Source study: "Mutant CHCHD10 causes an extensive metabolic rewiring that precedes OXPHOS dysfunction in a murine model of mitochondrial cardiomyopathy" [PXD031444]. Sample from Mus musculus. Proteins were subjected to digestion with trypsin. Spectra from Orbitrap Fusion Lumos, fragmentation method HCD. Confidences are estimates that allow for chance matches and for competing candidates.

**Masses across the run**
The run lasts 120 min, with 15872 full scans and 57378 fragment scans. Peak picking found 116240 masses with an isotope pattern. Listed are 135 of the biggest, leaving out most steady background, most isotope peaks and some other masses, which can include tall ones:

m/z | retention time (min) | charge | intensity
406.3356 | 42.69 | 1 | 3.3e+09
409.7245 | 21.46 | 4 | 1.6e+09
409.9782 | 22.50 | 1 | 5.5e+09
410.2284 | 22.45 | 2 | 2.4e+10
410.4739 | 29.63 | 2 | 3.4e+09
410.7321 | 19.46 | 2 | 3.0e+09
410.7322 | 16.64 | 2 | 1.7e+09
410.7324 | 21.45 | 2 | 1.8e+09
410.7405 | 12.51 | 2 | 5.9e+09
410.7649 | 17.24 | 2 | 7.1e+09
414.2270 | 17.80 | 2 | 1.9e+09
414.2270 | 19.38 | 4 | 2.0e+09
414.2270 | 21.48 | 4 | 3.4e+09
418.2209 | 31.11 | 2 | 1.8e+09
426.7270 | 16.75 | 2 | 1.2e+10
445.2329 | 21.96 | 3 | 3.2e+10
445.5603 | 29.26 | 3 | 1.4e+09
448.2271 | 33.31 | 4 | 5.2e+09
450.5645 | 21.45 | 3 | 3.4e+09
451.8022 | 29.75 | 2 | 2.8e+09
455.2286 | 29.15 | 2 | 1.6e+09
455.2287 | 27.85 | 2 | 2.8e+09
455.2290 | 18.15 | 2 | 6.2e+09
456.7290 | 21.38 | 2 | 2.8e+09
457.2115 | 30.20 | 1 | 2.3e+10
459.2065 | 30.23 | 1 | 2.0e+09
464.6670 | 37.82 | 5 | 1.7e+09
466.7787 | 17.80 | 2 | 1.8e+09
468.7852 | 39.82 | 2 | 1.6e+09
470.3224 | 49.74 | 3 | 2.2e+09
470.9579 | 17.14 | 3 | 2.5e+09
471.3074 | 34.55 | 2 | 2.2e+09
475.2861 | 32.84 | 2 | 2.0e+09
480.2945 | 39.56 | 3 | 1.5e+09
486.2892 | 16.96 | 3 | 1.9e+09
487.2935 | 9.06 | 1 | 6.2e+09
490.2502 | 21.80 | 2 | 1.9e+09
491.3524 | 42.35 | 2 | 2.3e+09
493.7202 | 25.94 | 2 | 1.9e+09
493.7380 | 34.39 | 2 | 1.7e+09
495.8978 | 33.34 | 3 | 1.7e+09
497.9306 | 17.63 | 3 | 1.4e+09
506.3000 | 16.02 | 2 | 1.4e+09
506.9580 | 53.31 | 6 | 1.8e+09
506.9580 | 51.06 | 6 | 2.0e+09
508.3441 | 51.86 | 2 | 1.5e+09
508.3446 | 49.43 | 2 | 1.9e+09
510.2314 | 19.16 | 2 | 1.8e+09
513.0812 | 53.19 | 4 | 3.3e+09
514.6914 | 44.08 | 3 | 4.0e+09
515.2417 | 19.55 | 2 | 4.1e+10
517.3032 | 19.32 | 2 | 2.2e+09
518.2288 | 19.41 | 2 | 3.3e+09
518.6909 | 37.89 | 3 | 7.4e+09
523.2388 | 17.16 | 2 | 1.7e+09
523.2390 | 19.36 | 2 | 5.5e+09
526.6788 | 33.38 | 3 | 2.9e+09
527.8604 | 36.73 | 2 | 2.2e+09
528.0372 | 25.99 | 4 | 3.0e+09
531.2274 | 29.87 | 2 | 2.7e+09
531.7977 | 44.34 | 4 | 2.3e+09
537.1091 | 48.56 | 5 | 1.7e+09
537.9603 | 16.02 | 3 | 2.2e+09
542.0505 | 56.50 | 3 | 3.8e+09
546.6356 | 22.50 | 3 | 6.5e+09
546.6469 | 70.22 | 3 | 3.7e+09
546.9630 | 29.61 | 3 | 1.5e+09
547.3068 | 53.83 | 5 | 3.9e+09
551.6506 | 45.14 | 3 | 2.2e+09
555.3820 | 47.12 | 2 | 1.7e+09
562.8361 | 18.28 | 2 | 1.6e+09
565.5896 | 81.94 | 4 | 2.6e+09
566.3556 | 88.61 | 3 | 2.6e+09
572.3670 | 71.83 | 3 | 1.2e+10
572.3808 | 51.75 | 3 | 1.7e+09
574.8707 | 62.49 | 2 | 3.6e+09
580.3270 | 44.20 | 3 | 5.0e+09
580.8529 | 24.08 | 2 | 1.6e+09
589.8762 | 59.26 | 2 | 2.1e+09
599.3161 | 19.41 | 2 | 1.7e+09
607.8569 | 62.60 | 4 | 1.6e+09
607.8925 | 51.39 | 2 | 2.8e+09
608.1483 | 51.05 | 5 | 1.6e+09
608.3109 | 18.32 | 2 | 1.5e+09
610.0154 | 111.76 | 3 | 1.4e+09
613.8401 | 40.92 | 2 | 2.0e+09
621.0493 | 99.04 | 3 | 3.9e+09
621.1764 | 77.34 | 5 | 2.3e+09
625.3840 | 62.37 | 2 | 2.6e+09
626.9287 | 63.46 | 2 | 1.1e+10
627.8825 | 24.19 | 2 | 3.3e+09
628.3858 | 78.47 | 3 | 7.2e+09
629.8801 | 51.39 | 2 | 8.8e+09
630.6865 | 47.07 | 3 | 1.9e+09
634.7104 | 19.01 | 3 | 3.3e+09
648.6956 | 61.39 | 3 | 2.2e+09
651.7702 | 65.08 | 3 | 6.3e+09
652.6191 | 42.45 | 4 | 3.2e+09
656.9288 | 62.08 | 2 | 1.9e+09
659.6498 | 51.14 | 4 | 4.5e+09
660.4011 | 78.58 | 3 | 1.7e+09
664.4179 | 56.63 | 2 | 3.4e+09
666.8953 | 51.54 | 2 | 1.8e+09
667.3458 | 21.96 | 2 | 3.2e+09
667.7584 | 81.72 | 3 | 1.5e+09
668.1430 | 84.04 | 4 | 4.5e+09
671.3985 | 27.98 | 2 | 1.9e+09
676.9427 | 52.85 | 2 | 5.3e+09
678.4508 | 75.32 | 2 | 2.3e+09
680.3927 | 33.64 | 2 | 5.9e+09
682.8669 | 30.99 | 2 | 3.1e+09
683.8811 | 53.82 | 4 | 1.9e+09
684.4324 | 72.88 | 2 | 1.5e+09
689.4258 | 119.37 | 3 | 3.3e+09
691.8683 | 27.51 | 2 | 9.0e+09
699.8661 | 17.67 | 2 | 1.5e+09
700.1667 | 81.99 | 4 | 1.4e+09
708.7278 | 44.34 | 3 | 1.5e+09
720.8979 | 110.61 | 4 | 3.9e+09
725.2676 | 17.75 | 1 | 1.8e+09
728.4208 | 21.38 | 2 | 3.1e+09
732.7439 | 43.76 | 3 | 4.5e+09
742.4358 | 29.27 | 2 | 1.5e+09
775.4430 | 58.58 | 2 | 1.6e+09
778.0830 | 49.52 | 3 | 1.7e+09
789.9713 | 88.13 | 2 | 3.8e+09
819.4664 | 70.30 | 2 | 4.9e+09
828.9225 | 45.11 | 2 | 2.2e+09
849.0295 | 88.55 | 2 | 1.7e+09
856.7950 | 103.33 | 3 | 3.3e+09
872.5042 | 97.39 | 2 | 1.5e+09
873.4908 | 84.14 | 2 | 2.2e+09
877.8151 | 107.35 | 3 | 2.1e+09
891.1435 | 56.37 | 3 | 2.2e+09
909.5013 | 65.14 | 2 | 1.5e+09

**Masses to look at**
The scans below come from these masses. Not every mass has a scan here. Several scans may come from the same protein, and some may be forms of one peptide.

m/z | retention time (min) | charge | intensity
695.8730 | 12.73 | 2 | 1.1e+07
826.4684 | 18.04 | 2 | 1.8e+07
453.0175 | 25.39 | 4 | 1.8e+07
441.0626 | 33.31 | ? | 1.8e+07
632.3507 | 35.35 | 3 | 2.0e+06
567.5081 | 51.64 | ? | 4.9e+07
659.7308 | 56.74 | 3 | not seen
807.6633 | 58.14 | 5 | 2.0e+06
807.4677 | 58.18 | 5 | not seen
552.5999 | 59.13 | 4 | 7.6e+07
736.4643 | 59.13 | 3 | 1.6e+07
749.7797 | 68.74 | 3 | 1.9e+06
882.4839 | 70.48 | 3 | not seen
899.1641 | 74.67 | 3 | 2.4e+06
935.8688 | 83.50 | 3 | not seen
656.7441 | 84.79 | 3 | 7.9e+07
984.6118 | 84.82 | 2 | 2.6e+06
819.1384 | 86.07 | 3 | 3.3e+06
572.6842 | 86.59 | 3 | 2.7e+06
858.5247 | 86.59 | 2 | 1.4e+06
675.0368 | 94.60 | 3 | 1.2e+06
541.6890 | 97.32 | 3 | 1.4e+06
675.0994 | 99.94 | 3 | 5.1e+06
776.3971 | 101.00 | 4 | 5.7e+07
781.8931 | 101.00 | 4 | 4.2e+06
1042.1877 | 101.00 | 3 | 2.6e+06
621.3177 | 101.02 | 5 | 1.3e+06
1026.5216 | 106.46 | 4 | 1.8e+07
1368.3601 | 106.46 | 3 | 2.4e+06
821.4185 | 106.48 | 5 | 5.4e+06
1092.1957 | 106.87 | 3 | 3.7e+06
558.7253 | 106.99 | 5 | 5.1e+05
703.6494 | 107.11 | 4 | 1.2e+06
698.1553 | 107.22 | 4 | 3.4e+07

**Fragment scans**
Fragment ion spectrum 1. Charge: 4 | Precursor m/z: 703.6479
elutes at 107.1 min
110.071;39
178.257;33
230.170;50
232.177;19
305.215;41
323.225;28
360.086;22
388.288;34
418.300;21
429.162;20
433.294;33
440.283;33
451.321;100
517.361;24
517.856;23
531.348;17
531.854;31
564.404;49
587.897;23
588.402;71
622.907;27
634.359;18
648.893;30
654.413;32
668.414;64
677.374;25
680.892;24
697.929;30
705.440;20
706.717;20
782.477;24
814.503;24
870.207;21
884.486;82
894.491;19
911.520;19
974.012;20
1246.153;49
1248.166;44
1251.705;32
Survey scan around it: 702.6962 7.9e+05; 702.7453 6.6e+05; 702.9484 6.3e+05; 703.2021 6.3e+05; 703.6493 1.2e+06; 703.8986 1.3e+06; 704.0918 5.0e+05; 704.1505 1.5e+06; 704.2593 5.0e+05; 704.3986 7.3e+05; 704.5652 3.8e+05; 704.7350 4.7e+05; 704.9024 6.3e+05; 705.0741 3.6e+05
Proposed peptides: no reliable match

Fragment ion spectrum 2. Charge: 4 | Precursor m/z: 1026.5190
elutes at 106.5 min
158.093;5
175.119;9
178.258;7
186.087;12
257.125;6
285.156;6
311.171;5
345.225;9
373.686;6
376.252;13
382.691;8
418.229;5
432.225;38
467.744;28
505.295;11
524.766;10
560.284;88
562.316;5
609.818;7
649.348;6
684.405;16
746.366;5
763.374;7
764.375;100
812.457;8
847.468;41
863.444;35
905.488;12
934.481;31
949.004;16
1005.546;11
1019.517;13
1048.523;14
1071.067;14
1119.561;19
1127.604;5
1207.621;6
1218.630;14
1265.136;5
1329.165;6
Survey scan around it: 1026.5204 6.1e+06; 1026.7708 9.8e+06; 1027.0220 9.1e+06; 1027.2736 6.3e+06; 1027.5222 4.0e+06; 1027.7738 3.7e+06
Proposed peptides:
1. (tmtpro)-AEGSDVANAVLDGADC(cam)IMLSGETAK(tmtpro)GDYPLEAVR | 99%
Source protein: Pyruvate kinase PKM (Pkm, P52480)
Marked peaks:
- 175.119: y1+
- 345.225: y3+
- 684.405: y6+
- 847.468: y7+
- 1019.517: y9+
- 812.457: y12++
- 905.488: y14++
- 949.004: y15++
- 1005.546: y16++
- 1071.067: y17++
- 1127.604: y18++
- 1207.621: y19++
- 1265.136: y20++
- 1329.165: y22++
- 376.252: b1+
- 505.295: b2+
- 562.316: b3+
- 649.348: b4+
- 764.375: b5+
- 863.444: b6+
- 934.481: b7+
- 1048.523: b8+
- 1119.561: b9+
- 1218.630: b10+
- 158.093: y1-NH3+
- 746.366: b5-H2O+
- 186.087: internal AN
- 257.125: internal ANA
- 285.156: internal VAN

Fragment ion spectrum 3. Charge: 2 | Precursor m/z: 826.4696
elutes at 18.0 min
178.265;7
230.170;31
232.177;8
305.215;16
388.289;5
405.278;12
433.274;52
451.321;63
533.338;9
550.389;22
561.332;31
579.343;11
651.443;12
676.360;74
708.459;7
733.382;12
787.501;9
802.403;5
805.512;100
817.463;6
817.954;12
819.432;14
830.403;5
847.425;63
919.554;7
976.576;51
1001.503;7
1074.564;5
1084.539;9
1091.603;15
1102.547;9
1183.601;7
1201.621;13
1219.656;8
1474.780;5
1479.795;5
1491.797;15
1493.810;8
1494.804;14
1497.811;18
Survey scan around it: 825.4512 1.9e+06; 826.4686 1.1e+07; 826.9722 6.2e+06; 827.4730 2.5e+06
Proposed peptides:
1. (tmtpro)-QQN(deam)GNPGTVK(tmtpro) | 99%
Source protein: Isoform 3 of PDZ and LIM domain protein 5 (Pdlim5, Q8CI51-3)
Marked peaks:
- 451.321: y1+
- 550.389: y2+
- 651.443: y3+
- 708.459: y4+
- 805.512: y5+
- 919.554: y6+
- 976.576: y7+
- 1091.603: y8+
- 1219.656: y9+
- 433.274: b1+
- 561.332: b2+
- 676.360: b3+
- 733.382: b4+
- 847.425: b5+
- 1001.503: b7+
- 1102.547: b8+
- 1201.621: b9+
- 787.501: y5-H2O+
- 830.403: b5-NH3+
- 1084.539: b8-H2O+
- 1183.601: b9-H2O+
- 405.278: a1+
- 533.338: a2+
- 819.432: a5+
- 817.463: parent-H2O++
- 817.954: parent-NH3++
- 305.215: cleaved tag

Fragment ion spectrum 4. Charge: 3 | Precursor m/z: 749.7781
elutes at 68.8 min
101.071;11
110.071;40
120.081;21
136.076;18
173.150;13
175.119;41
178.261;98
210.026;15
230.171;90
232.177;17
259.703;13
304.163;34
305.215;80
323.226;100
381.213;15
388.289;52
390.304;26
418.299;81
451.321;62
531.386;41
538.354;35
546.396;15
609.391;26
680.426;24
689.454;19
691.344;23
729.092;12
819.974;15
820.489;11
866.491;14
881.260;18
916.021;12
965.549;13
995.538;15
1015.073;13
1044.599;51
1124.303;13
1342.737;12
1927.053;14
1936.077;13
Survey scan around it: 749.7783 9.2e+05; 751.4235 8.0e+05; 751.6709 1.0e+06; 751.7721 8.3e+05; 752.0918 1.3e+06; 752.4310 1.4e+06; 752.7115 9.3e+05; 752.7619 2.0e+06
Proposed peptides:
1. (tmtpro)-LLSAMK(tmtpro)EDAAASK(tmtpro) | 99%
Source protein: Kinectin (Ktn1, Q61595)
Marked peaks:
- 451.321: y1+
- 538.354: y2+
- 609.391: y3+
- 680.426: y4+
- 866.491: y6+
- 995.538: y7+
- 418.299: b1+
- 531.386: b2+
- 689.454: b4+
- 820.489: b5+
- 819.974: b10++
- 390.304: a1+
- 305.215: cleaved tag

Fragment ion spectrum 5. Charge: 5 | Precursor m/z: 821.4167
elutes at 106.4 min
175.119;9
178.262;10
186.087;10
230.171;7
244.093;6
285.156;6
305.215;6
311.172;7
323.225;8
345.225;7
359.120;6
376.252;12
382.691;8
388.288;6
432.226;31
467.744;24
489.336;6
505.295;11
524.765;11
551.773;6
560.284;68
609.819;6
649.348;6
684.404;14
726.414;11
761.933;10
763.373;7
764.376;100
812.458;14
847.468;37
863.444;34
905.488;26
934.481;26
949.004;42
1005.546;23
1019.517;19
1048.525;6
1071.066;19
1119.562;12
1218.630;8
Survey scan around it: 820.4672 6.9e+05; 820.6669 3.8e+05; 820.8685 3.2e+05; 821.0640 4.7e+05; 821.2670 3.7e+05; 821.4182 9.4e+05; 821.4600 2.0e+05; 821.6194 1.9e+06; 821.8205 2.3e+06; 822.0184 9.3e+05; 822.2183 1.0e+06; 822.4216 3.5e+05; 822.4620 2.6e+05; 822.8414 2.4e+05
The same neutral mass as scan 2, at another charge and at about the same time. Shared peaks include that scan's y6+, y7+, y9+, y12++, y14++, y15++, y16++ and y17++.
Proposed peptides:
1. (tmtpro)-AEGSDVANAVLDGADC(cam)IMLSGETAK(tmtpro)GDYPLEAVR | 99%
Source protein: Pyruvate kinase PKM (Pkm, P52480)
Marked peaks:
- 175.119: y1+
- 345.225: y3+
- 684.404: y6+
- 847.468: y7+
- 1019.517: y9+
- 726.414: y10++
- 761.933: y11++
- 812.458: y12++
- 905.488: y14++
- 949.004: y15++
- 1005.546: y16++
- 1071.066: y17++
- 376.252: b1+
- 505.295: b2+
- 649.348: b4+
- 764.376: b5+
- 863.444: b6+
- 934.481: b7+
- 1048.525: b8+
- 1119.562: b9+
- 1218.630: b10+
- 186.087: internal AN
- 244.093: internal DGA
- 285.156: internal VAN
- 359.120: internal DGAD
- 305.215: cleaved tag

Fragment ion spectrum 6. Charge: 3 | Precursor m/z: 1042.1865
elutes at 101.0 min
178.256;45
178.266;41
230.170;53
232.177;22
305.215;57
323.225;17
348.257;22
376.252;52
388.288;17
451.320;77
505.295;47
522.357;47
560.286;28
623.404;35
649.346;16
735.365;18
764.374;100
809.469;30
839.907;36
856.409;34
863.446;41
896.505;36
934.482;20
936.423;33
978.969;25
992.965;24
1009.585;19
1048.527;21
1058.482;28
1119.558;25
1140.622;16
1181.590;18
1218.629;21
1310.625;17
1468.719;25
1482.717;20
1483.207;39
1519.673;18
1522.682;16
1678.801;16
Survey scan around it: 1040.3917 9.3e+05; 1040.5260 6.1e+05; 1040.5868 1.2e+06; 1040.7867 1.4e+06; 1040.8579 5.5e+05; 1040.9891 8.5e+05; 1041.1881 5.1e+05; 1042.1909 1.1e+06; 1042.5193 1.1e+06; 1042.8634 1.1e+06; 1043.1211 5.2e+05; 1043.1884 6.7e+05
Compared with scan 2, this peptide measures about 978.51 Da lighter. The peaks in common include that scan's b2+, b4+, b5+, b6+, b7+, b8+, b9+ and b10+.
Proposed peptides:
1. (tmtpro)-AEGSDVANAVLDGADC(cam)IMLSGETAK(tmtpro) with a sodium ion in place of a proton (+21.982 Da); the site is not settled | 90%
Source protein: Pyruvate kinase PKM (Pkm, P52480)
Marked peaks:
- 451.320: y1+
- 522.357: y2+
- 623.404: y3+
- 809.469: y5+
- 896.505: y6+
- 1009.585: y7+
- 1140.622: y8+
- 1310.625: y23++
- 376.252: b1+
- 505.295: b2+
- 649.346: b4+
- 764.374: b5+
- 863.446: b6+
- 934.482: b7+
- 1048.527: b8+
- 1119.558: b9+
- 1218.629: b10+
- 1468.719: b12+
- 348.257: a1+
- 305.215: cleaved tag

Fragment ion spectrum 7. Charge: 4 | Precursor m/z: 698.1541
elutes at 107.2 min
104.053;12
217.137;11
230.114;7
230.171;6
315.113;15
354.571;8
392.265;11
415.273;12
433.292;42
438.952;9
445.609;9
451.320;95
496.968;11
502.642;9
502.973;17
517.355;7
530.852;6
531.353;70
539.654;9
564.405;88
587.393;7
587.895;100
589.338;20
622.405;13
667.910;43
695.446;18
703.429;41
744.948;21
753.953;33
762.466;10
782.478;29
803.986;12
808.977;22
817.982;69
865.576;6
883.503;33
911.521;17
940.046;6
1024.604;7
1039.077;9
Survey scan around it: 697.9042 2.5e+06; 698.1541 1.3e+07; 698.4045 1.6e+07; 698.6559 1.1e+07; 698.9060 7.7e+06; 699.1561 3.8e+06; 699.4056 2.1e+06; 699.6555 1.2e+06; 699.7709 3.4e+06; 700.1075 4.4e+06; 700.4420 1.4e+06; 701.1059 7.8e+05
Proposed peptides:
1. (tmtpro)-AGK(tmtpro)PVIC(cam)ATQMLESMIK(tmtpro) | 99%
Source protein: Pyruvate kinase PKM (Pkm, P52480)
Marked peaks:
- 451.320: y1+
- 564.405: y2+
- 695.446: y3+
- 782.478: y4+
- 911.521: y5+
- 1024.604: y6+
- 865.576: b3+
- 433.292: b3++
- 531.353: b5++
- 587.895: b6++
- 667.910: b7++
- 703.429: b8++
- 753.953: b9++
- 817.982: b10++
- 883.503: b11++
- 940.046: b12++
- 744.948: b9-H2O++
- 808.977: b10-H2O++
- 1039.077: b14-H2O++
- 230.114: internal TQ
- 104.053: imm(M)

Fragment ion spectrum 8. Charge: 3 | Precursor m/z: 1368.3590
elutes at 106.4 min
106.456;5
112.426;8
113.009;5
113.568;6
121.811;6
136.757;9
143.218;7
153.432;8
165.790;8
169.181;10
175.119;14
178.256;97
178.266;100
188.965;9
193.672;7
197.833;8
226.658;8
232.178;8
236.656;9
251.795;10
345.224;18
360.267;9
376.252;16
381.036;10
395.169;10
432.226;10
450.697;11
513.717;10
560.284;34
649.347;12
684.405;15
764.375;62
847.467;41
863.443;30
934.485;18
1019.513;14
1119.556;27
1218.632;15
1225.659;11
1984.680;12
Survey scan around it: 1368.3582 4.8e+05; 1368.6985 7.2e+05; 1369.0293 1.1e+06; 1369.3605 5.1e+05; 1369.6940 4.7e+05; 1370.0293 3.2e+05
The same neutral mass as scan 5, in a different charge state and at about the same time. The peaks in common include that scan's b7+, b9+, b10+, y1+, y3+, y6+, y7+ and y9+.
Proposed peptides:
1. (tmtpro)-AEGSDVANAVLDGADC(cam)IMLSGETAK(tmtpro)GDYPLEAVR | 90%
Source protein: Pyruvate kinase PKM (Pkm, P52480)
Marked peaks:
- 175.119: y1+
- 345.224: y3+
- 684.405: y6+
- 847.467: y7+
- 1019.513: y9+
- 376.252: b1+
- 649.347: b4+
- 764.375: b5+
- 863.443: b6+
- 934.485: b7+
- 1119.556: b9+
- 1218.632: b10+

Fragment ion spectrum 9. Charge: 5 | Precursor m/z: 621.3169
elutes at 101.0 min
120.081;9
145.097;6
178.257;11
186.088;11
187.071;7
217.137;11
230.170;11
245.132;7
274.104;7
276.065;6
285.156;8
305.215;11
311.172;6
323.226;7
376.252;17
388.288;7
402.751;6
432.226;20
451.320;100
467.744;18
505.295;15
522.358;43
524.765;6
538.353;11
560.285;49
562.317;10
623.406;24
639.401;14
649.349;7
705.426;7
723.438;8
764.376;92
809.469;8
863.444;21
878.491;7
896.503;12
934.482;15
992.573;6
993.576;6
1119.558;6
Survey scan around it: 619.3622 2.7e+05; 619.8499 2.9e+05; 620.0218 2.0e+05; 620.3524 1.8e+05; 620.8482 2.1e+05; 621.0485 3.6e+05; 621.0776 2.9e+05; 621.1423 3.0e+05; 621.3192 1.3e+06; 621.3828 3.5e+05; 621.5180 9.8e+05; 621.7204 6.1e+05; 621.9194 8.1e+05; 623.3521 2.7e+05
Against scan 6, this peptide measures about 21.99 Da lighter. Shared peaks include that scan's b6+, b7+, b9+, y1+, y2+, y3+, y5+ and y6+.
Proposed peptides:
1. (tmtpro)-AEGSDVANAVLDGADC(cam)IMLSGETAK(tmtpro) | 99%
Source protein: Pyruvate kinase PKM (Pkm, P52480)
Marked peaks:
- 451.320: y1+
- 522.358: y2+
- 623.406: y3+
- 809.469: y5+
- 896.503: y6+
- 376.252: b1+
- 505.295: b2+
- 562.317: b3+
- 649.349: b4+
- 764.376: b5+
- 863.444: b6+
- 934.482: b7+
- 1119.558: b9+
- 878.491: y6-H2O+
- 186.088: internal AN
- 187.071: internal EG
- 217.137: internal IM-CO
- 245.132: internal IM
- 274.104: internal EGS
- 276.065: internal DC(cam)
- 285.156: internal VAN
- 305.215: cleaved tag

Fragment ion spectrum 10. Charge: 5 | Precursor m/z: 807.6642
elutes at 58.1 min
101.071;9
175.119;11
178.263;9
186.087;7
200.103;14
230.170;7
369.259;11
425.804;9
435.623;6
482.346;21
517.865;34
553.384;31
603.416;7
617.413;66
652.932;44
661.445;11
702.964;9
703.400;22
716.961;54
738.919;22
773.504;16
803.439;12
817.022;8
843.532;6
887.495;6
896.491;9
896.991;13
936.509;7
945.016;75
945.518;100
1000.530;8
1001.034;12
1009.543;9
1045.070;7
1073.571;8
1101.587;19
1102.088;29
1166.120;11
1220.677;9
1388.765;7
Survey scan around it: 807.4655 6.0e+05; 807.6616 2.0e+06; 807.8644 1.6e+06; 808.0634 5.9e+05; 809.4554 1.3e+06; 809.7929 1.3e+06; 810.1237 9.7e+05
Proposed peptides:
1. (tmtpro)-K(tmtpro)ILAAQAQLSAQGGAQPSVEAPAPPRPTATQLTR via the M+1 peak | 85%
2. (tmtpro)-K(tmtpro)ILAAQAQLSAQGGAQ(deam)PSVEAPAPPRPTATQLTR | 10%
A deamidated peptide is hard to tell from a heavier isotope of the unmodified one.
Source protein: Mitochondrial glutamate carrier 1 (Slc25a22, Q9D6M3)
Marked peaks (first sequence):
- 175.119: y1+
- 887.495: y8+
- 703.400: y13++
- 738.919: y14++
- 803.439: y15++
- 896.491: y17++
- 945.016: y18++
- 1101.587: y22++
- 1000.530: y30+++
- 369.259: b1++
- 425.804: b2++
- 482.346: b3++
- 517.865: b4++
- 553.384: b5++
- 617.413: b6++
- 652.932: b7++
- 716.961: b8++
- 773.504: b9++
- 817.022: b10++
- 1220.677: y11-NH3+
- 1388.765: y13-NH3+
- 936.509: y18-NH3++
- 843.532: b11-H2O++
- 186.087: internal QG
- 200.103: internal AQ
- 101.071: imm(Q)
- 896.991: y17++ iso1
- 945.518: y18++ iso1
- 1102.088: y22++ iso1

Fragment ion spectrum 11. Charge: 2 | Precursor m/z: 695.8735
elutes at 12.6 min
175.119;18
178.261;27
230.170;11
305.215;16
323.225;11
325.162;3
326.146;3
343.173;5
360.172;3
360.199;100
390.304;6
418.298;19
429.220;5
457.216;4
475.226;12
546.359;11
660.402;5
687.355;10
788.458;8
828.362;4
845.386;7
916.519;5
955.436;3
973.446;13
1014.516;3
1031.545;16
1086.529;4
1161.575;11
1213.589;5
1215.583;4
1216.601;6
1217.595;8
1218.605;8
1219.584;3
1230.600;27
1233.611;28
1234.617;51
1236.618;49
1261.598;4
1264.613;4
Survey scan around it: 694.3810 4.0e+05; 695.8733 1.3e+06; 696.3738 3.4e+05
Proposed peptides:
1. (tmtpro)-LQNQQN(deam)GQR | 99%
Source protein: Mitochondrial glutamate carrier 1 (Slc25a22, Q9D6M3)
Marked peaks:
- 175.119: y1+
- 360.199: y3+
- 475.226: y4+
- 845.386: y7+
- 973.446: y8+
- 418.298: b1+
- 546.359: b2+
- 660.402: b3+
- 788.458: b4+
- 916.519: b5+
- 1031.545: b6+
- 343.173: y3-NH3+
- 457.216: y4-H2O+
- 828.362: y7-NH3+
- 1014.516: b6-NH3+
- 390.304: a1+
- 687.355: parent-NH3++
- 305.215: cleaved tag

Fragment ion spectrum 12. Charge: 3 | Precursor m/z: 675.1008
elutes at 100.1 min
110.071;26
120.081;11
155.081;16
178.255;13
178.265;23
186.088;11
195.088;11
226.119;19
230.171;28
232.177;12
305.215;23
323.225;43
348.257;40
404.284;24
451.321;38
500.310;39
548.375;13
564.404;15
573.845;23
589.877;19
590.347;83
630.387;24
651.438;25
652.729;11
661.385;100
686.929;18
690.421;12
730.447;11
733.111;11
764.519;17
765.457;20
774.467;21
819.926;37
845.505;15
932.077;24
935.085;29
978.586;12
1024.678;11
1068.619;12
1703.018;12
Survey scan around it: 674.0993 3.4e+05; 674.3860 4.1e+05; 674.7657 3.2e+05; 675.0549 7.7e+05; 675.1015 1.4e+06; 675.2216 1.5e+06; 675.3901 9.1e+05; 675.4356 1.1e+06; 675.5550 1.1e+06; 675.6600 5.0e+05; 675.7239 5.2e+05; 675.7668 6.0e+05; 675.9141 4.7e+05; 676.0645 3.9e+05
Proposed peptides:
1. (tmtpro)-FK(tmtpro)DFLLSLK(tmtpro) | 99%
Source protein: Kinectin (Ktn1, Q61595)
Marked peaks:
- 451.321: y1+
- 564.404: y2+
- 651.438: y3+
- 764.519: y4+
- 1024.678: y6+
- 500.310: b3++
- 573.845: b4++
- 630.387: b5++
- 686.929: b6++
- 730.447: b7++
- 120.081: imm(F)
- 305.215: cleaved tag

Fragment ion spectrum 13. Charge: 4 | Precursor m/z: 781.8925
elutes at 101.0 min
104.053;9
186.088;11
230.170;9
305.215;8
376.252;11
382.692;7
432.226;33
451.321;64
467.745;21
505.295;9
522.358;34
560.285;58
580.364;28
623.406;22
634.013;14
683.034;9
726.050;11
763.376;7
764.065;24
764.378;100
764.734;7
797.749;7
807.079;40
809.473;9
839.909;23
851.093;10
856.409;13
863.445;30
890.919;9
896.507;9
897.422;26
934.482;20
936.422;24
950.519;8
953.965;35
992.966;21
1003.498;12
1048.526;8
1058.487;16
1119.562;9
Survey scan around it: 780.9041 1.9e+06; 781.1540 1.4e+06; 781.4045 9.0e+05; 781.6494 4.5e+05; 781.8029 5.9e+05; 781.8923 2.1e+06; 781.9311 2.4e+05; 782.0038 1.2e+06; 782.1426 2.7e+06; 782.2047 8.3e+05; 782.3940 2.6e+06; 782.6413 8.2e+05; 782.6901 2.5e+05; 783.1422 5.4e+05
Same neutral mass as scan 6, in a different charge state and at about the same time. Recurring here: that scan's b7+, b8+, b9+, y1+, y2+, y3+, y5+ and y6+.
Proposed peptides:
1. (tmtpro)-AEGSDVANAVLDGADC(cam)IMLSGETAK(tmtpro) with a sodium ion in place of a proton (+21.982 Da); the site is not settled | 90%
Source protein: Pyruvate kinase PKM (Pkm, P52480)
Marked peaks:
- 451.321: y1+
- 522.358: y2+
- 623.406: y3+
- 809.473: y5+
- 896.507: y6+
- 897.422: y14++
- 953.965: y15++
- 1003.498: y16++
- 376.252: b1+
- 505.295: b2+
- 764.378: b5+
- 863.445: b6+
- 934.482: b7+
- 1048.526: b8+
- 1119.562: b9+
- 186.088: internal AN
- 104.053: imm(M)
- 305.215: cleaved tag

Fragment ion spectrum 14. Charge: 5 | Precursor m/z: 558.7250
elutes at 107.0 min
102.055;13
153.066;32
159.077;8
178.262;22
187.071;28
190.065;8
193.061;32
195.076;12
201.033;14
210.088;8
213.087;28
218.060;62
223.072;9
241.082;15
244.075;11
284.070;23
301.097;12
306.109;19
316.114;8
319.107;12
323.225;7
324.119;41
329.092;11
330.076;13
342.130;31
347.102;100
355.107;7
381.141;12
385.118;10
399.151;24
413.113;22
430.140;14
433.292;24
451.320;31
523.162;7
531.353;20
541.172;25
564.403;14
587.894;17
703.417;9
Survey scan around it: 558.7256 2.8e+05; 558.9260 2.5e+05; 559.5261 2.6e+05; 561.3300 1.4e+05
Same neutral mass as scan 7, in a different charge state and at about the same time. Recurring here: that scan's b3++, b5++, b6++, y1+ and y2+.
Proposed peptides:
1. (tmtpro)-AGK(tmtpro)PVIC(cam)ATQMLESMIK(tmtpro) | 90%
Source protein: Pyruvate kinase PKM (Pkm, P52480)
Marked peaks:
- 451.320: y1+
- 564.403: y2+
- 433.292: b3++
- 531.353: b5++
- 587.894: b6++
- 102.055: imm(E)

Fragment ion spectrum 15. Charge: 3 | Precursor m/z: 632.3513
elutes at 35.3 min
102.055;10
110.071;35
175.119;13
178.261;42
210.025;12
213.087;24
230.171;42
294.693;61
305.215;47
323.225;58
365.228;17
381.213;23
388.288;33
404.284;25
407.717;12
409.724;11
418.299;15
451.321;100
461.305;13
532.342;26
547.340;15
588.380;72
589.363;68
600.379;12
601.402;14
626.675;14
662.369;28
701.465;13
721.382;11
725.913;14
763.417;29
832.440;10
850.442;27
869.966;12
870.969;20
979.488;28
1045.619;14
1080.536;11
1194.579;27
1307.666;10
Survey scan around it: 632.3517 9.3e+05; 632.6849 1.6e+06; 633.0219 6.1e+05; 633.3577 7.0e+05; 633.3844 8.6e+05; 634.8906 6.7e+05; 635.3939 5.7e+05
Proposed peptides:
1. (tmtpro)-LEDTSETNLHK(tmtpro) | 99%
Source protein: Ubiquinol-cytochrome c reductase complex assembly factor 5 (Uqcc5, Q8C1Q6)
Marked peaks:
- 451.321: y1+
- 588.380: y2+
- 294.693: y2++
- 701.465: y3+
- 418.299: b1+
- 547.340: b2+
- 662.369: b3+
- 763.417: b4+
- 850.442: b5+
- 979.488: b6+
- 1080.536: b7+
- 1194.579: b8+
- 1307.666: b9+
- 832.440: b5-H2O+
- 626.675: parent-NH3+++
- 102.055: imm(E)
- 110.071: imm(H)
- 305.215: cleaved tag

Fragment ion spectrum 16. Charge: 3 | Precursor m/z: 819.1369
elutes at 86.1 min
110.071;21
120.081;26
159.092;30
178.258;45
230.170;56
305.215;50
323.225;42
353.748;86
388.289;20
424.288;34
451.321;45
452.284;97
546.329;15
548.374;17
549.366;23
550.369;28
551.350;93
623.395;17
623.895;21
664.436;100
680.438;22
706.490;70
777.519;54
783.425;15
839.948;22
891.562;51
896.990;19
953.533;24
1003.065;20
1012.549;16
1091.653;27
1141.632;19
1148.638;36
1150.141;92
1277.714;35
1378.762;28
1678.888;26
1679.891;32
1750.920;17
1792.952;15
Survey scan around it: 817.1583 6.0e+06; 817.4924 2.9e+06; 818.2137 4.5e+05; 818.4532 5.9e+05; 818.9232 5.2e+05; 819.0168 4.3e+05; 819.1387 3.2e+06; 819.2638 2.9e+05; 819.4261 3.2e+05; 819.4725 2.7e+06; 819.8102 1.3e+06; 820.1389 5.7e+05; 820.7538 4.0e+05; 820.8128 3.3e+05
Proposed peptides:
1. (tmtpro)-FVLINWTGEGVNDVRK(tmtpro) | 99%
Source protein: Drebrin-like protein (Dbnl, Q62418)
Marked peaks:
- 451.321: y1+
- 706.490: y3+
- 353.748: y3++
- 1091.653: y7+
- 546.329: y7++
- 1277.714: y9+
- 1378.762: y10+
- 1678.888: y12+
- 839.948: y12++
- 452.284: b1+
- 551.350: b2+
- 664.436: b3+
- 777.519: b4+
- 891.562: b5+
- 424.288: a1+
- 120.081: imm(F)
- 159.092: imm(W)
- 305.215: cleaved tag
- 1679.891: y12+ iso1

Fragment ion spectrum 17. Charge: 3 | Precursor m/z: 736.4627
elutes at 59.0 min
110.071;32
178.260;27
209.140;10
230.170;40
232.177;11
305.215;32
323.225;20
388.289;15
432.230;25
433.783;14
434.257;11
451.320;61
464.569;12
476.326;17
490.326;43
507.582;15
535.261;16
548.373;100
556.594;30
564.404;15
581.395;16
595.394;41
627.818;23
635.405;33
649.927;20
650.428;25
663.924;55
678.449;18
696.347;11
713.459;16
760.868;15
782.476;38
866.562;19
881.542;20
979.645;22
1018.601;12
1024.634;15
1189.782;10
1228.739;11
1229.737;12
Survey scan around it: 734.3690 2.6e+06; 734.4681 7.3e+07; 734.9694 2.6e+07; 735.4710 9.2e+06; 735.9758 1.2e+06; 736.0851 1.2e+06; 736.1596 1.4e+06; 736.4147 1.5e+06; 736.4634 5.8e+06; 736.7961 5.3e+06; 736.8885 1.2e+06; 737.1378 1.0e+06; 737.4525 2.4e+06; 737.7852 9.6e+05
Proposed peptides:
1. (tmtpro)-EK(tmtpro)IPLHVFSPK(tmtpro) | 99%
Source protein: Isoform 3 of PDZ and LIM domain protein 5 (Pdlim5, Q8CI51-3) (or a close relative)
Marked peaks:
- 451.320: y1+
- 548.373: y2+
- 635.405: y3+
- 782.476: y4+
- 881.542: y5+
- 1018.601: y6+
- 1228.739: y8+
- 434.257: b1+
- 866.562: b2+
- 433.783: b2++
- 979.645: b3+
- 490.326: b3++
- 1189.782: b5+
- 595.394: b5++
- 663.924: b6++
- 713.459: b7++
- 110.071: imm(H)
- 305.215: cleaved tag
- 1229.737: y8+ iso1

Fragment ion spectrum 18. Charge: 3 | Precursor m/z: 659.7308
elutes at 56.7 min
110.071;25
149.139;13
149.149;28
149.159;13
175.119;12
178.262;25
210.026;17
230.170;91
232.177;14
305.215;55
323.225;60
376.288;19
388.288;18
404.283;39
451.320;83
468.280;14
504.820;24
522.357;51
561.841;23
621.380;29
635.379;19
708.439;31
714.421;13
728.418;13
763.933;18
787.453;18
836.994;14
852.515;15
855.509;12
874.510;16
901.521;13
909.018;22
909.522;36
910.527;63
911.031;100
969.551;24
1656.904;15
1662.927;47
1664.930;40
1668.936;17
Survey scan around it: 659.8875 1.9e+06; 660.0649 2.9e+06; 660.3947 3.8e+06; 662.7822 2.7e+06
Proposed peptides:
1. (tmtpro)-VGK(tmtpro)DNFWAK(tmtpro) | 99%
Source protein: Drebrin-like protein (Dbnl, Q62418)
Marked peaks:
- 451.320: y1+
- 522.357: y2+
- 708.439: y3+
- 855.509: y4+
- 969.551: y5+
- 787.453: y8++
- 404.283: b1+
- 504.820: b4++
- 561.841: b5++
- 635.379: b6++
- 728.418: b7++
- 763.933: b8++
- 376.288: a1+
- 305.215: cleaved tag

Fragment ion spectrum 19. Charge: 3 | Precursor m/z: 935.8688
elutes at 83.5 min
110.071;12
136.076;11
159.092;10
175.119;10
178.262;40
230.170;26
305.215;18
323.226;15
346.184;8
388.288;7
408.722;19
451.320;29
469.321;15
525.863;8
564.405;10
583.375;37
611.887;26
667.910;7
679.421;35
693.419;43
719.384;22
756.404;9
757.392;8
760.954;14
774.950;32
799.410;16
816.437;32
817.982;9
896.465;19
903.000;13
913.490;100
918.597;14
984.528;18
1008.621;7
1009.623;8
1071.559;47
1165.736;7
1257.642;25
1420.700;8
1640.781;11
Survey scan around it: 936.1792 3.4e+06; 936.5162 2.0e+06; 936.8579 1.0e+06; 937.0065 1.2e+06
Relative to scan 7, the neutral mass is about 16.00 Da heavier. The peaks in common include that scan's b7++, b10++, y1+ and y2+.
Proposed peptides:
1. (tmtpro)-AGK(tmtpro)PVIC(cam)ATQMLESM(ox)IK(tmtpro) | 55%
2. (tmtpro)-AGK(tmtpro)PVIC(cam)ATQM(ox)LESMIK(tmtpro) | 35%
The doubt is over which residue is modified.
Source protein: Pyruvate kinase PKM (Pkm, P52480)
Marked peaks (first sequence):
- 451.320: y1+
- 564.405: y2+
- 667.910: b7++
- 817.982: b10++
- 913.490: y13-H2O++
- 305.215: cleaved tag
Probably co-isolated: (tmtpro)-K(tmtpro)SLLDGYYWSAPPPYLGNR [z=3] - y1+ 175.119, y3+ 346.184, y6+ 719.384, y7+ 816.437, y9+ 984.528, y10+ 1071.559, b5+ 1165.736, y11+ 1257.642, y12+ 1420.700, y14+ 1640.781

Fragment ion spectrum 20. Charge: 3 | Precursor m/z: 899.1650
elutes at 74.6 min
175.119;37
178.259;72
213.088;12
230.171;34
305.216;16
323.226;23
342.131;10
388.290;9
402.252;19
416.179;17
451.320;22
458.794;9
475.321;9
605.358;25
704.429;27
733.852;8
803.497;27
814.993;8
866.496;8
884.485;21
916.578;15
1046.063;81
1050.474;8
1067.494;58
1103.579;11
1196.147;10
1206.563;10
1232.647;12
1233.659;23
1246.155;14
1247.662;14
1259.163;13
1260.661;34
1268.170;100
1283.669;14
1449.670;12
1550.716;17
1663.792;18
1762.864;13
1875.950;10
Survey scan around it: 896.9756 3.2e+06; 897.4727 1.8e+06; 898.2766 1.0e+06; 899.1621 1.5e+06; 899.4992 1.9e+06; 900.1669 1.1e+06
Proposed peptides:
1. (tmtpro)-KGDVVIVLTGWRPGSGFTNTMR | 85%
2. other | 15%
Source protein: Pyruvate kinase PKM (Pkm, P52480)
Marked peaks:
- 175.119: y1+
- 1067.494: y10+
- 733.852: y13++
- 1046.063: y19++
- 1103.579: y20++
- 605.358: b3+
- 704.429: b4+
- 803.497: b5+
- 402.252: b5++
- 916.578: b6+
- 458.794: b6++
- 814.993: b12++
- 1050.474: y10-NH3+
- 1206.563: y11-NH3+
- 1449.670: y13-NH3+
- 1550.716: y14-NH3+
- 1663.792: y15-NH3+
- 1762.864: y16-NH3+
- 1875.950: y17-NH3+
- 305.216: cleaved tag

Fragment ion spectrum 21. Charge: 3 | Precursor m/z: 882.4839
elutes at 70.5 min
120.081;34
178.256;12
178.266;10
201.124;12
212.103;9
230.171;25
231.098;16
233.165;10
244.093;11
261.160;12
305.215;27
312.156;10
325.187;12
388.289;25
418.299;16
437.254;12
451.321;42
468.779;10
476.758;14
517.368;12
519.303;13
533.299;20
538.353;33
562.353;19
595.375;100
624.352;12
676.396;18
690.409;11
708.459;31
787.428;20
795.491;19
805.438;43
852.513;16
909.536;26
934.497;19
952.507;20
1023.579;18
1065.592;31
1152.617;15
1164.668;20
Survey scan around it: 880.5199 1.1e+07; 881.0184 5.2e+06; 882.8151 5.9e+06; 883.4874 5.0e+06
Proposed peptides:
1. EK(tmtpro)GADFLVTEVENGGSLGSK(tmtpro) | 99%
Source protein: Pyruvate kinase PKM (Pkm, P52480)
Marked peaks:
- 451.321: y1+
- 538.353: y2+
- 595.375: y3+
- 708.459: y4+
- 795.491: y5+
- 852.513: y6+
- 909.536: y7+
- 1023.579: y8+
- 1152.617: y9+
- 562.353: b2+
- 690.409: b4+
- 805.438: b5+
- 952.507: b6+
- 476.758: b6++
- 1065.592: b7+
- 533.299: b7++
- 1164.668: b8+
- 787.428: b5-H2O+
- 934.497: b6-H2O+
- 624.352: b9-H2O++
- 201.124: internal VT
- 231.098: internal TE
- 233.165: internal FL-CO
- 244.093: internal EN
- 261.160: internal FL
- 676.396: internal K(tmtpro)GAD
- 120.081: imm(F)
- 305.215: cleaved tag

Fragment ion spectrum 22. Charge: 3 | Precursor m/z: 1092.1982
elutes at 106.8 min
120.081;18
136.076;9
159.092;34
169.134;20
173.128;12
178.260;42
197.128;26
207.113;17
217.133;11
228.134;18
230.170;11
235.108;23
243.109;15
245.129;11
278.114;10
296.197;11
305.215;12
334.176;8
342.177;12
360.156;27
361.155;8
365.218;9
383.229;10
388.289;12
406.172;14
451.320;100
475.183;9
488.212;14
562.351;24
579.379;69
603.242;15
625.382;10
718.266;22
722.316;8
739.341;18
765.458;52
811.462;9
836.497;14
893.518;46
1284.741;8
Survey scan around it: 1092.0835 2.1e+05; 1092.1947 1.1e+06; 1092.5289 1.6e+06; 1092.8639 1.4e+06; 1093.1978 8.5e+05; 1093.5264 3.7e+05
Proposed peptides:
1. SFVQNYPVVSIEDPFDQDDWGAWQK(tmtpro) | 90%
Source protein: Alpha-enolase (Eno1, P17182)
Marked peaks:
- 451.320: y1+
- 579.379: y2+
- 765.458: y3+
- 383.229: y3++
- 836.497: y4+
- 893.518: y5+
- 235.108: b2+
- 334.176: b3+
- 739.341: b6+
- 562.351: y2-NH3+
- 722.316: b6-NH3+
- 207.113: a2+
- 169.134: internal PV-CO
- 197.128: internal PV
- 217.133: internal PF-CO
- 228.134: internal VQ
- 243.109: internal QN
- 245.129: internal PF
- 278.114: internal NY
- 296.197: internal PVV
- 342.177: internal VQN
- 360.156: internal DPF
- 406.172: internal QNY
- 475.183: internal DPFD
- 488.212: internal PFDQ
- 603.242: internal PFDQD
- 718.266: internal PFDQDD
- 120.081: imm(F)
- 136.076: imm(Y)
- 159.092: imm(W)
- 305.215: cleaved tag

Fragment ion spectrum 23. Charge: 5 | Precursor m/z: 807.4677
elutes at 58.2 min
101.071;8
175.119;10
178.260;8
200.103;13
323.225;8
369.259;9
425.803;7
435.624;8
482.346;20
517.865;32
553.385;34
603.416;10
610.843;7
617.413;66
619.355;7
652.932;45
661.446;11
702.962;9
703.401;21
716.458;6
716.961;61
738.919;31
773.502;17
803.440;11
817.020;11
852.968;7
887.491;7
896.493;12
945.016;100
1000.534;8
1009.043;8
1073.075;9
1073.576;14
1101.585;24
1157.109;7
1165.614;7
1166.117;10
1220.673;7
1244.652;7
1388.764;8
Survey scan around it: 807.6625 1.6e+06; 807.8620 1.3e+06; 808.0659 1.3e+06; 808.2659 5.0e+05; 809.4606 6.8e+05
Proposed peptides:
1. (tmtpro)-K(tmtpro)ILAAQAQLSAQGGAQPSVEAPAPPRPTATQLTR | 99%
Source protein: Mitochondrial glutamate carrier 1 (Slc25a22, Q9D6M3)
Marked peaks:
- 175.119: y1+
- 887.491: y8+
- 619.355: y11++
- 703.401: y13++
- 738.919: y14++
- 803.440: y15++
- 852.968: y16++
- 896.493: y17++
- 945.016: y18++
- 1009.043: y19++
- 1073.075: y21++
- 1101.585: y22++
- 1165.614: y23++
- 1244.652: y25++
- 1000.534: y30+++
- 369.259: b1++
- 425.803: b2++
- 482.346: b3++
- 517.865: b4++
- 553.385: b5++
- 617.413: b6++
- 652.932: b7++
- 716.961: b8++
- 773.502: b9++
- 817.020: b10++
- 1220.673: y11-NH3+
- 610.843: y11-NH3++
- 1388.764: y13-NH3+
- 1157.109: y23-NH3++
- 200.103: internal AQ
- 101.071: imm(Q)
- 1073.576: y21++ iso1
- 1166.117: y23++ iso1

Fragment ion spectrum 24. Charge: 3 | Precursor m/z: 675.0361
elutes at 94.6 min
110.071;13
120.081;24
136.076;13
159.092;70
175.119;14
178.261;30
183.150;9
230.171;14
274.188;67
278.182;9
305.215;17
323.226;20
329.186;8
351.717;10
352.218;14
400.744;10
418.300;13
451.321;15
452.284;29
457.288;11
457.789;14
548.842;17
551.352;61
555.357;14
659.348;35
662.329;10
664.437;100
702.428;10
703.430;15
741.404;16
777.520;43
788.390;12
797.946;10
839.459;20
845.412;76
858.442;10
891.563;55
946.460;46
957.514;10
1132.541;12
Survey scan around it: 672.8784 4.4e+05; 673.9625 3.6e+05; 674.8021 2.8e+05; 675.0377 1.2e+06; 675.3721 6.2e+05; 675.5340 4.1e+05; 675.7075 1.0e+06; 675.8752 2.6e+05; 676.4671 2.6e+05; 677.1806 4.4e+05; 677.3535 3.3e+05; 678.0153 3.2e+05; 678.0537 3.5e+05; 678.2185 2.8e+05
Compared with scan 16, the neutral mass is about 432.30 Da lighter. The peaks in common include that scan's b1+, b2+, b3+, b4+ and b5+. Shifted by that mass: scan 16's y3+ to 274.188 (y2+ here), y7+ to 659.348 (y6+ here), y9+ to 845.412 (y8+ here), y10+ to 946.460 (y9+ here).
Proposed peptides:
1. (tmtpro)-FVLINWTGEGVNDVR | 99%
Source protein: Drebrin-like protein (Dbnl, Q62418)
Marked peaks:
- 175.119: y1+
- 274.188: y2+
- 659.348: y6+
- 788.390: y7+
- 845.412: y8+
- 946.460: y9+
- 1132.541: y10+
- 452.284: b1+
- 551.352: b2+
- 664.437: b3+
- 777.520: b4+
- 891.563: b5+
- 120.081: imm(F)
- 159.092: imm(W)
- 305.215: cleaved tag

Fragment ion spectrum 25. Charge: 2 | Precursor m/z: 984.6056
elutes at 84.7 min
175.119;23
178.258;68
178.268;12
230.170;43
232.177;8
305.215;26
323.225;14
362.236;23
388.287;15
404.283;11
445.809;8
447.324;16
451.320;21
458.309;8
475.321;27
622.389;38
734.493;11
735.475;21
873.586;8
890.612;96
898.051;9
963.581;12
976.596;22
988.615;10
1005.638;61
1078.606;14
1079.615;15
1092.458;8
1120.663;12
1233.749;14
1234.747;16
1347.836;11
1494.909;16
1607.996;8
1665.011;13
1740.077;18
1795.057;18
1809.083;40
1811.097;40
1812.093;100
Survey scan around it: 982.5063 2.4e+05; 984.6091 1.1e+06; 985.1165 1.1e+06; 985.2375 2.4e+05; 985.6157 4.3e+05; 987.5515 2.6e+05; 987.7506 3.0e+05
Proposed peptides:
1. (tmtpro)-GLFIIDDK(tmtpro)GILR | 90%
Source protein: Peroxiredoxin-1 (Prdx1, P35700)
Marked peaks:
- 175.119: y1+
- 458.309: y4+
- 890.612: y5+
- 1005.638: y6+
- 1120.663: y7+
- 1233.749: y8+
- 362.236: b1+
- 475.321: b2+
- 622.389: b3+
- 735.475: b4+
- 963.581: b6+
- 1078.606: b7+
- 873.586: y5-NH3+
- 988.615: y6-NH3+
- 447.324: a2+
- 305.215: cleaved tag
- 1079.615: b7+ iso1
- 1234.747: y8+ iso1

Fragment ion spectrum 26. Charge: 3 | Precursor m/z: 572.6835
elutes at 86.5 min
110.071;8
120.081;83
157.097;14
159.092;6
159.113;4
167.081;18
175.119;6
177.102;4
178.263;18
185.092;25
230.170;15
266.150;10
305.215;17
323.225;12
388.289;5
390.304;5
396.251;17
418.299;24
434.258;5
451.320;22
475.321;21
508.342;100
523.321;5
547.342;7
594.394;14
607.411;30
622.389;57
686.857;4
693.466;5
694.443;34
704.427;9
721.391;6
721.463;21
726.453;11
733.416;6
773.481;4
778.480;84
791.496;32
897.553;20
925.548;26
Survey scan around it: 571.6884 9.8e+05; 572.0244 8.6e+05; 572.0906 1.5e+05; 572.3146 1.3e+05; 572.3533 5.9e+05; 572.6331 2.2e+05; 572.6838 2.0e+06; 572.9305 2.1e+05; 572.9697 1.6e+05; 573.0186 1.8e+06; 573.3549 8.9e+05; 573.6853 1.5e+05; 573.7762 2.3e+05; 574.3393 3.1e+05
Proposed peptides:
1. (tmtpro)-IGFVGFPSVGK(tmtpro) | 99%
Source protein: Developmentally-regulated GTP-binding protein 1 (Drg1, P32233)
Marked peaks:
- 451.320: y1+
- 508.342: y2+
- 607.411: y3+
- 694.443: y4+
- 791.496: y5+
- 396.251: y5++
- 418.299: b1+
- 475.321: b2+
- 622.389: b3+
- 721.463: b4+
- 778.480: b5+
- 925.548: b6+
- 773.481: y5-H2O+
- 390.304: a1+
- 594.394: a3+
- 693.466: a4+
- 897.553: a6+
- 157.097: internal VG
- 167.081: internal PS-H2O
- 185.092: internal PS
- 120.081: imm(F)
- 305.215: cleaved tag

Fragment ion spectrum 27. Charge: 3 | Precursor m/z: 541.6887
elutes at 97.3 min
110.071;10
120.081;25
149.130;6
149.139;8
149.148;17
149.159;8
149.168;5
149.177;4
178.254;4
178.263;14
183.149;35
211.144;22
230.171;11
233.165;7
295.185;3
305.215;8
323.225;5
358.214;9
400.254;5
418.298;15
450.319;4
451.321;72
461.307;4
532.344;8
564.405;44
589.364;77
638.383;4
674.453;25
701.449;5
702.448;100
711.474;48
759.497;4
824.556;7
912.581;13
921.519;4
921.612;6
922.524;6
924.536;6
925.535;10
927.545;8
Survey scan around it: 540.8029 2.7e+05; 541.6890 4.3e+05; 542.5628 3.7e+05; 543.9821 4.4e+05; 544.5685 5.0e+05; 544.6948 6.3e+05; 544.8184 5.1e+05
Proposed peptides:
1. (tmtpro)-INGLPIFLK(tmtpro) | 99%
Source protein: Beta-mannosidase (Manba, Q8K2I4)
Marked peaks:
- 451.321: y1+
- 564.405: y2+
- 711.474: y3+
- 824.556: y4+
- 921.612: y5+
- 461.307: y5++
- 418.298: b1+
- 532.344: b2+
- 589.364: b3+
- 702.448: b4+
- 912.581: b6+
- 674.453: a4+
- 183.149: internal LP-CO
- 211.144: internal LP
- 358.214: internal PIF
- 120.081: imm(F)
- 305.215: cleaved tag

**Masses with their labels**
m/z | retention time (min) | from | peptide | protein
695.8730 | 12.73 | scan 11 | (tmtpro)-LQNQQN(deam)GQR | Slc25a22
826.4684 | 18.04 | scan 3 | (tmtpro)-QQN(deam)GNPGTVK(tmtpro) | Pdlim5
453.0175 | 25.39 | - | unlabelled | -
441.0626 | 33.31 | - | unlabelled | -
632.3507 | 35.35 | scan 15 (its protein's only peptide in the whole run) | (tmtpro)-LEDTSETNLHK(tmtpro) | Uqcc5 (rests on one peptide)
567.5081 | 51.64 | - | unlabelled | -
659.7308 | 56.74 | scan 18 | (tmtpro)-VGK(tmtpro)DNFWAK(tmtpro) | Dbnl
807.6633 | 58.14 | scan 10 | (tmtpro)-K(tmtpro)ILAAQAQLSAQGGAQPSVEAPAPPRPTATQLTR via the M+1 peak | Slc25a22
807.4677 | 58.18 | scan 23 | (tmtpro)-K(tmtpro)ILAAQAQLSAQGGAQPSVEAPAPPRPTATQLTR | Slc25a22
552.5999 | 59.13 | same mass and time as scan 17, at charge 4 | (tmtpro)-EK(tmtpro)IPLHVFSPK(tmtpro) | Pdlim5 (or a close relative)
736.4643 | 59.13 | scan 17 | (tmtpro)-EK(tmtpro)IPLHVFSPK(tmtpro) | Pdlim5 (or a close relative)
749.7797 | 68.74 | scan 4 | (tmtpro)-LLSAMK(tmtpro)EDAAASK(tmtpro) | Ktn1
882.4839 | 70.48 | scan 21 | EK(tmtpro)GADFLVTEVENGGSLGSK(tmtpro) | Pkm
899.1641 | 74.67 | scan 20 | (tmtpro)-KGDVVIVLTGWRPGSGFTNTMR | Pkm
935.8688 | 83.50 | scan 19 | (tmtpro)-AGK(tmtpro)PVIC(cam)ATQMLESM(ox)IK(tmtpro) (site uncertain) | Pkm
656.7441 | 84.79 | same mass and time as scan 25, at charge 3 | (tmtpro)-GLFIIDDK(tmtpro)GILR | Prdx1
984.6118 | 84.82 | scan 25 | (tmtpro)-GLFIIDDK(tmtpro)GILR | Prdx1
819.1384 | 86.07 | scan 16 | (tmtpro)-FVLINWTGEGVNDVRK(tmtpro) | Dbnl
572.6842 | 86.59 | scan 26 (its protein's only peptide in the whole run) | (tmtpro)-IGFVGFPSVGK(tmtpro) | Drg1 (rests on one peptide)
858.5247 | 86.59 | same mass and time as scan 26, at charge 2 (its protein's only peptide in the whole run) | (tmtpro)-IGFVGFPSVGK(tmtpro) | Drg1 (rests on one peptide)
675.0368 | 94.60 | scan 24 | (tmtpro)-FVLINWTGEGVNDVR | Dbnl
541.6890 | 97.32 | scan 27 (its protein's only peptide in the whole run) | (tmtpro)-INGLPIFLK(tmtpro) | Manba (rests on one peptide)
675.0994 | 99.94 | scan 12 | (tmtpro)-FK(tmtpro)DFLLSLK(tmtpro) | Ktn1
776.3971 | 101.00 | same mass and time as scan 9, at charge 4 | (tmtpro)-AEGSDVANAVLDGADC(cam)IMLSGETAK(tmtpro) | Pkm
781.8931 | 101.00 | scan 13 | (tmtpro)-AEGSDVANAVLDGADC(cam)IMLSGETAK(tmtpro) plus a sodium ion in place of a proton (+21.982 Da), site not determined | Pkm
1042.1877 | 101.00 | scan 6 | (tmtpro)-AEGSDVANAVLDGADC(cam)IMLSGETAK(tmtpro) and a sodium ion in place of a proton (+21.982 Da), position not fixed by the fragments | Pkm
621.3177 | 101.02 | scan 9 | (tmtpro)-AEGSDVANAVLDGADC(cam)IMLSGETAK(tmtpro) | Pkm
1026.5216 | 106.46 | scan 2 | (tmtpro)-AEGSDVANAVLDGADC(cam)IMLSGETAK(tmtpro)GDYPLEAVR | Pkm
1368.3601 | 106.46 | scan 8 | (tmtpro)-AEGSDVANAVLDGADC(cam)IMLSGETAK(tmtpro)GDYPLEAVR | Pkm
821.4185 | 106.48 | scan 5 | (tmtpro)-AEGSDVANAVLDGADC(cam)IMLSGETAK(tmtpro)GDYPLEAVR | Pkm
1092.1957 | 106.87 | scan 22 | SFVQNYPVVSIEDPFDQDDWGAWQK(tmtpro) | Eno1
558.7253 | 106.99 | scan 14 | (tmtpro)-AGK(tmtpro)PVIC(cam)ATQMLESMIK(tmtpro) | Pkm
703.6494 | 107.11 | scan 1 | unlabelled | -
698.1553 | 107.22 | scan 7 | (tmtpro)-AGK(tmtpro)PVIC(cam)ATQMLESMIK(tmtpro) | Pkm

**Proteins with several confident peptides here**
- Scans 2, 5, 6, 7, 8, 9, 13, 14, 19, 20 and 21: 5 peptides of Pyruvate kinase PKM (Pkm, P52480). These scans cover residues 187-206, 320-336, 343-376 and 505-526 of its 531 residues.
- Scans 3 and 17: 2 peptides of Isoform 3 of PDZ and LIM domain protein 5 (Pdlim5, Q8CI51-3). These scans cover residues 125-134 and 210-220 of its 239 residues. 1 of the peptides could also come from a close relative.
- Scans 4 and 12: 2 peptides of Kinectin (Ktn1, Q61595). These scans cover residues 287-295 and 343-355 of its 1327 residues.
- Scans 10, 11 and 23: 2 peptides of Mitochondrial glutamate carrier 1 (Slc25a22, Q9D6M3). These scans cover residues 36-44 and 142-175 of its 323 residues.
- Scans 16, 18 and 24: 3 peptides of Drebrin-like protein (Dbnl, Q62418). These scans cover residues 79-94 and 174-182 of its 436 residues.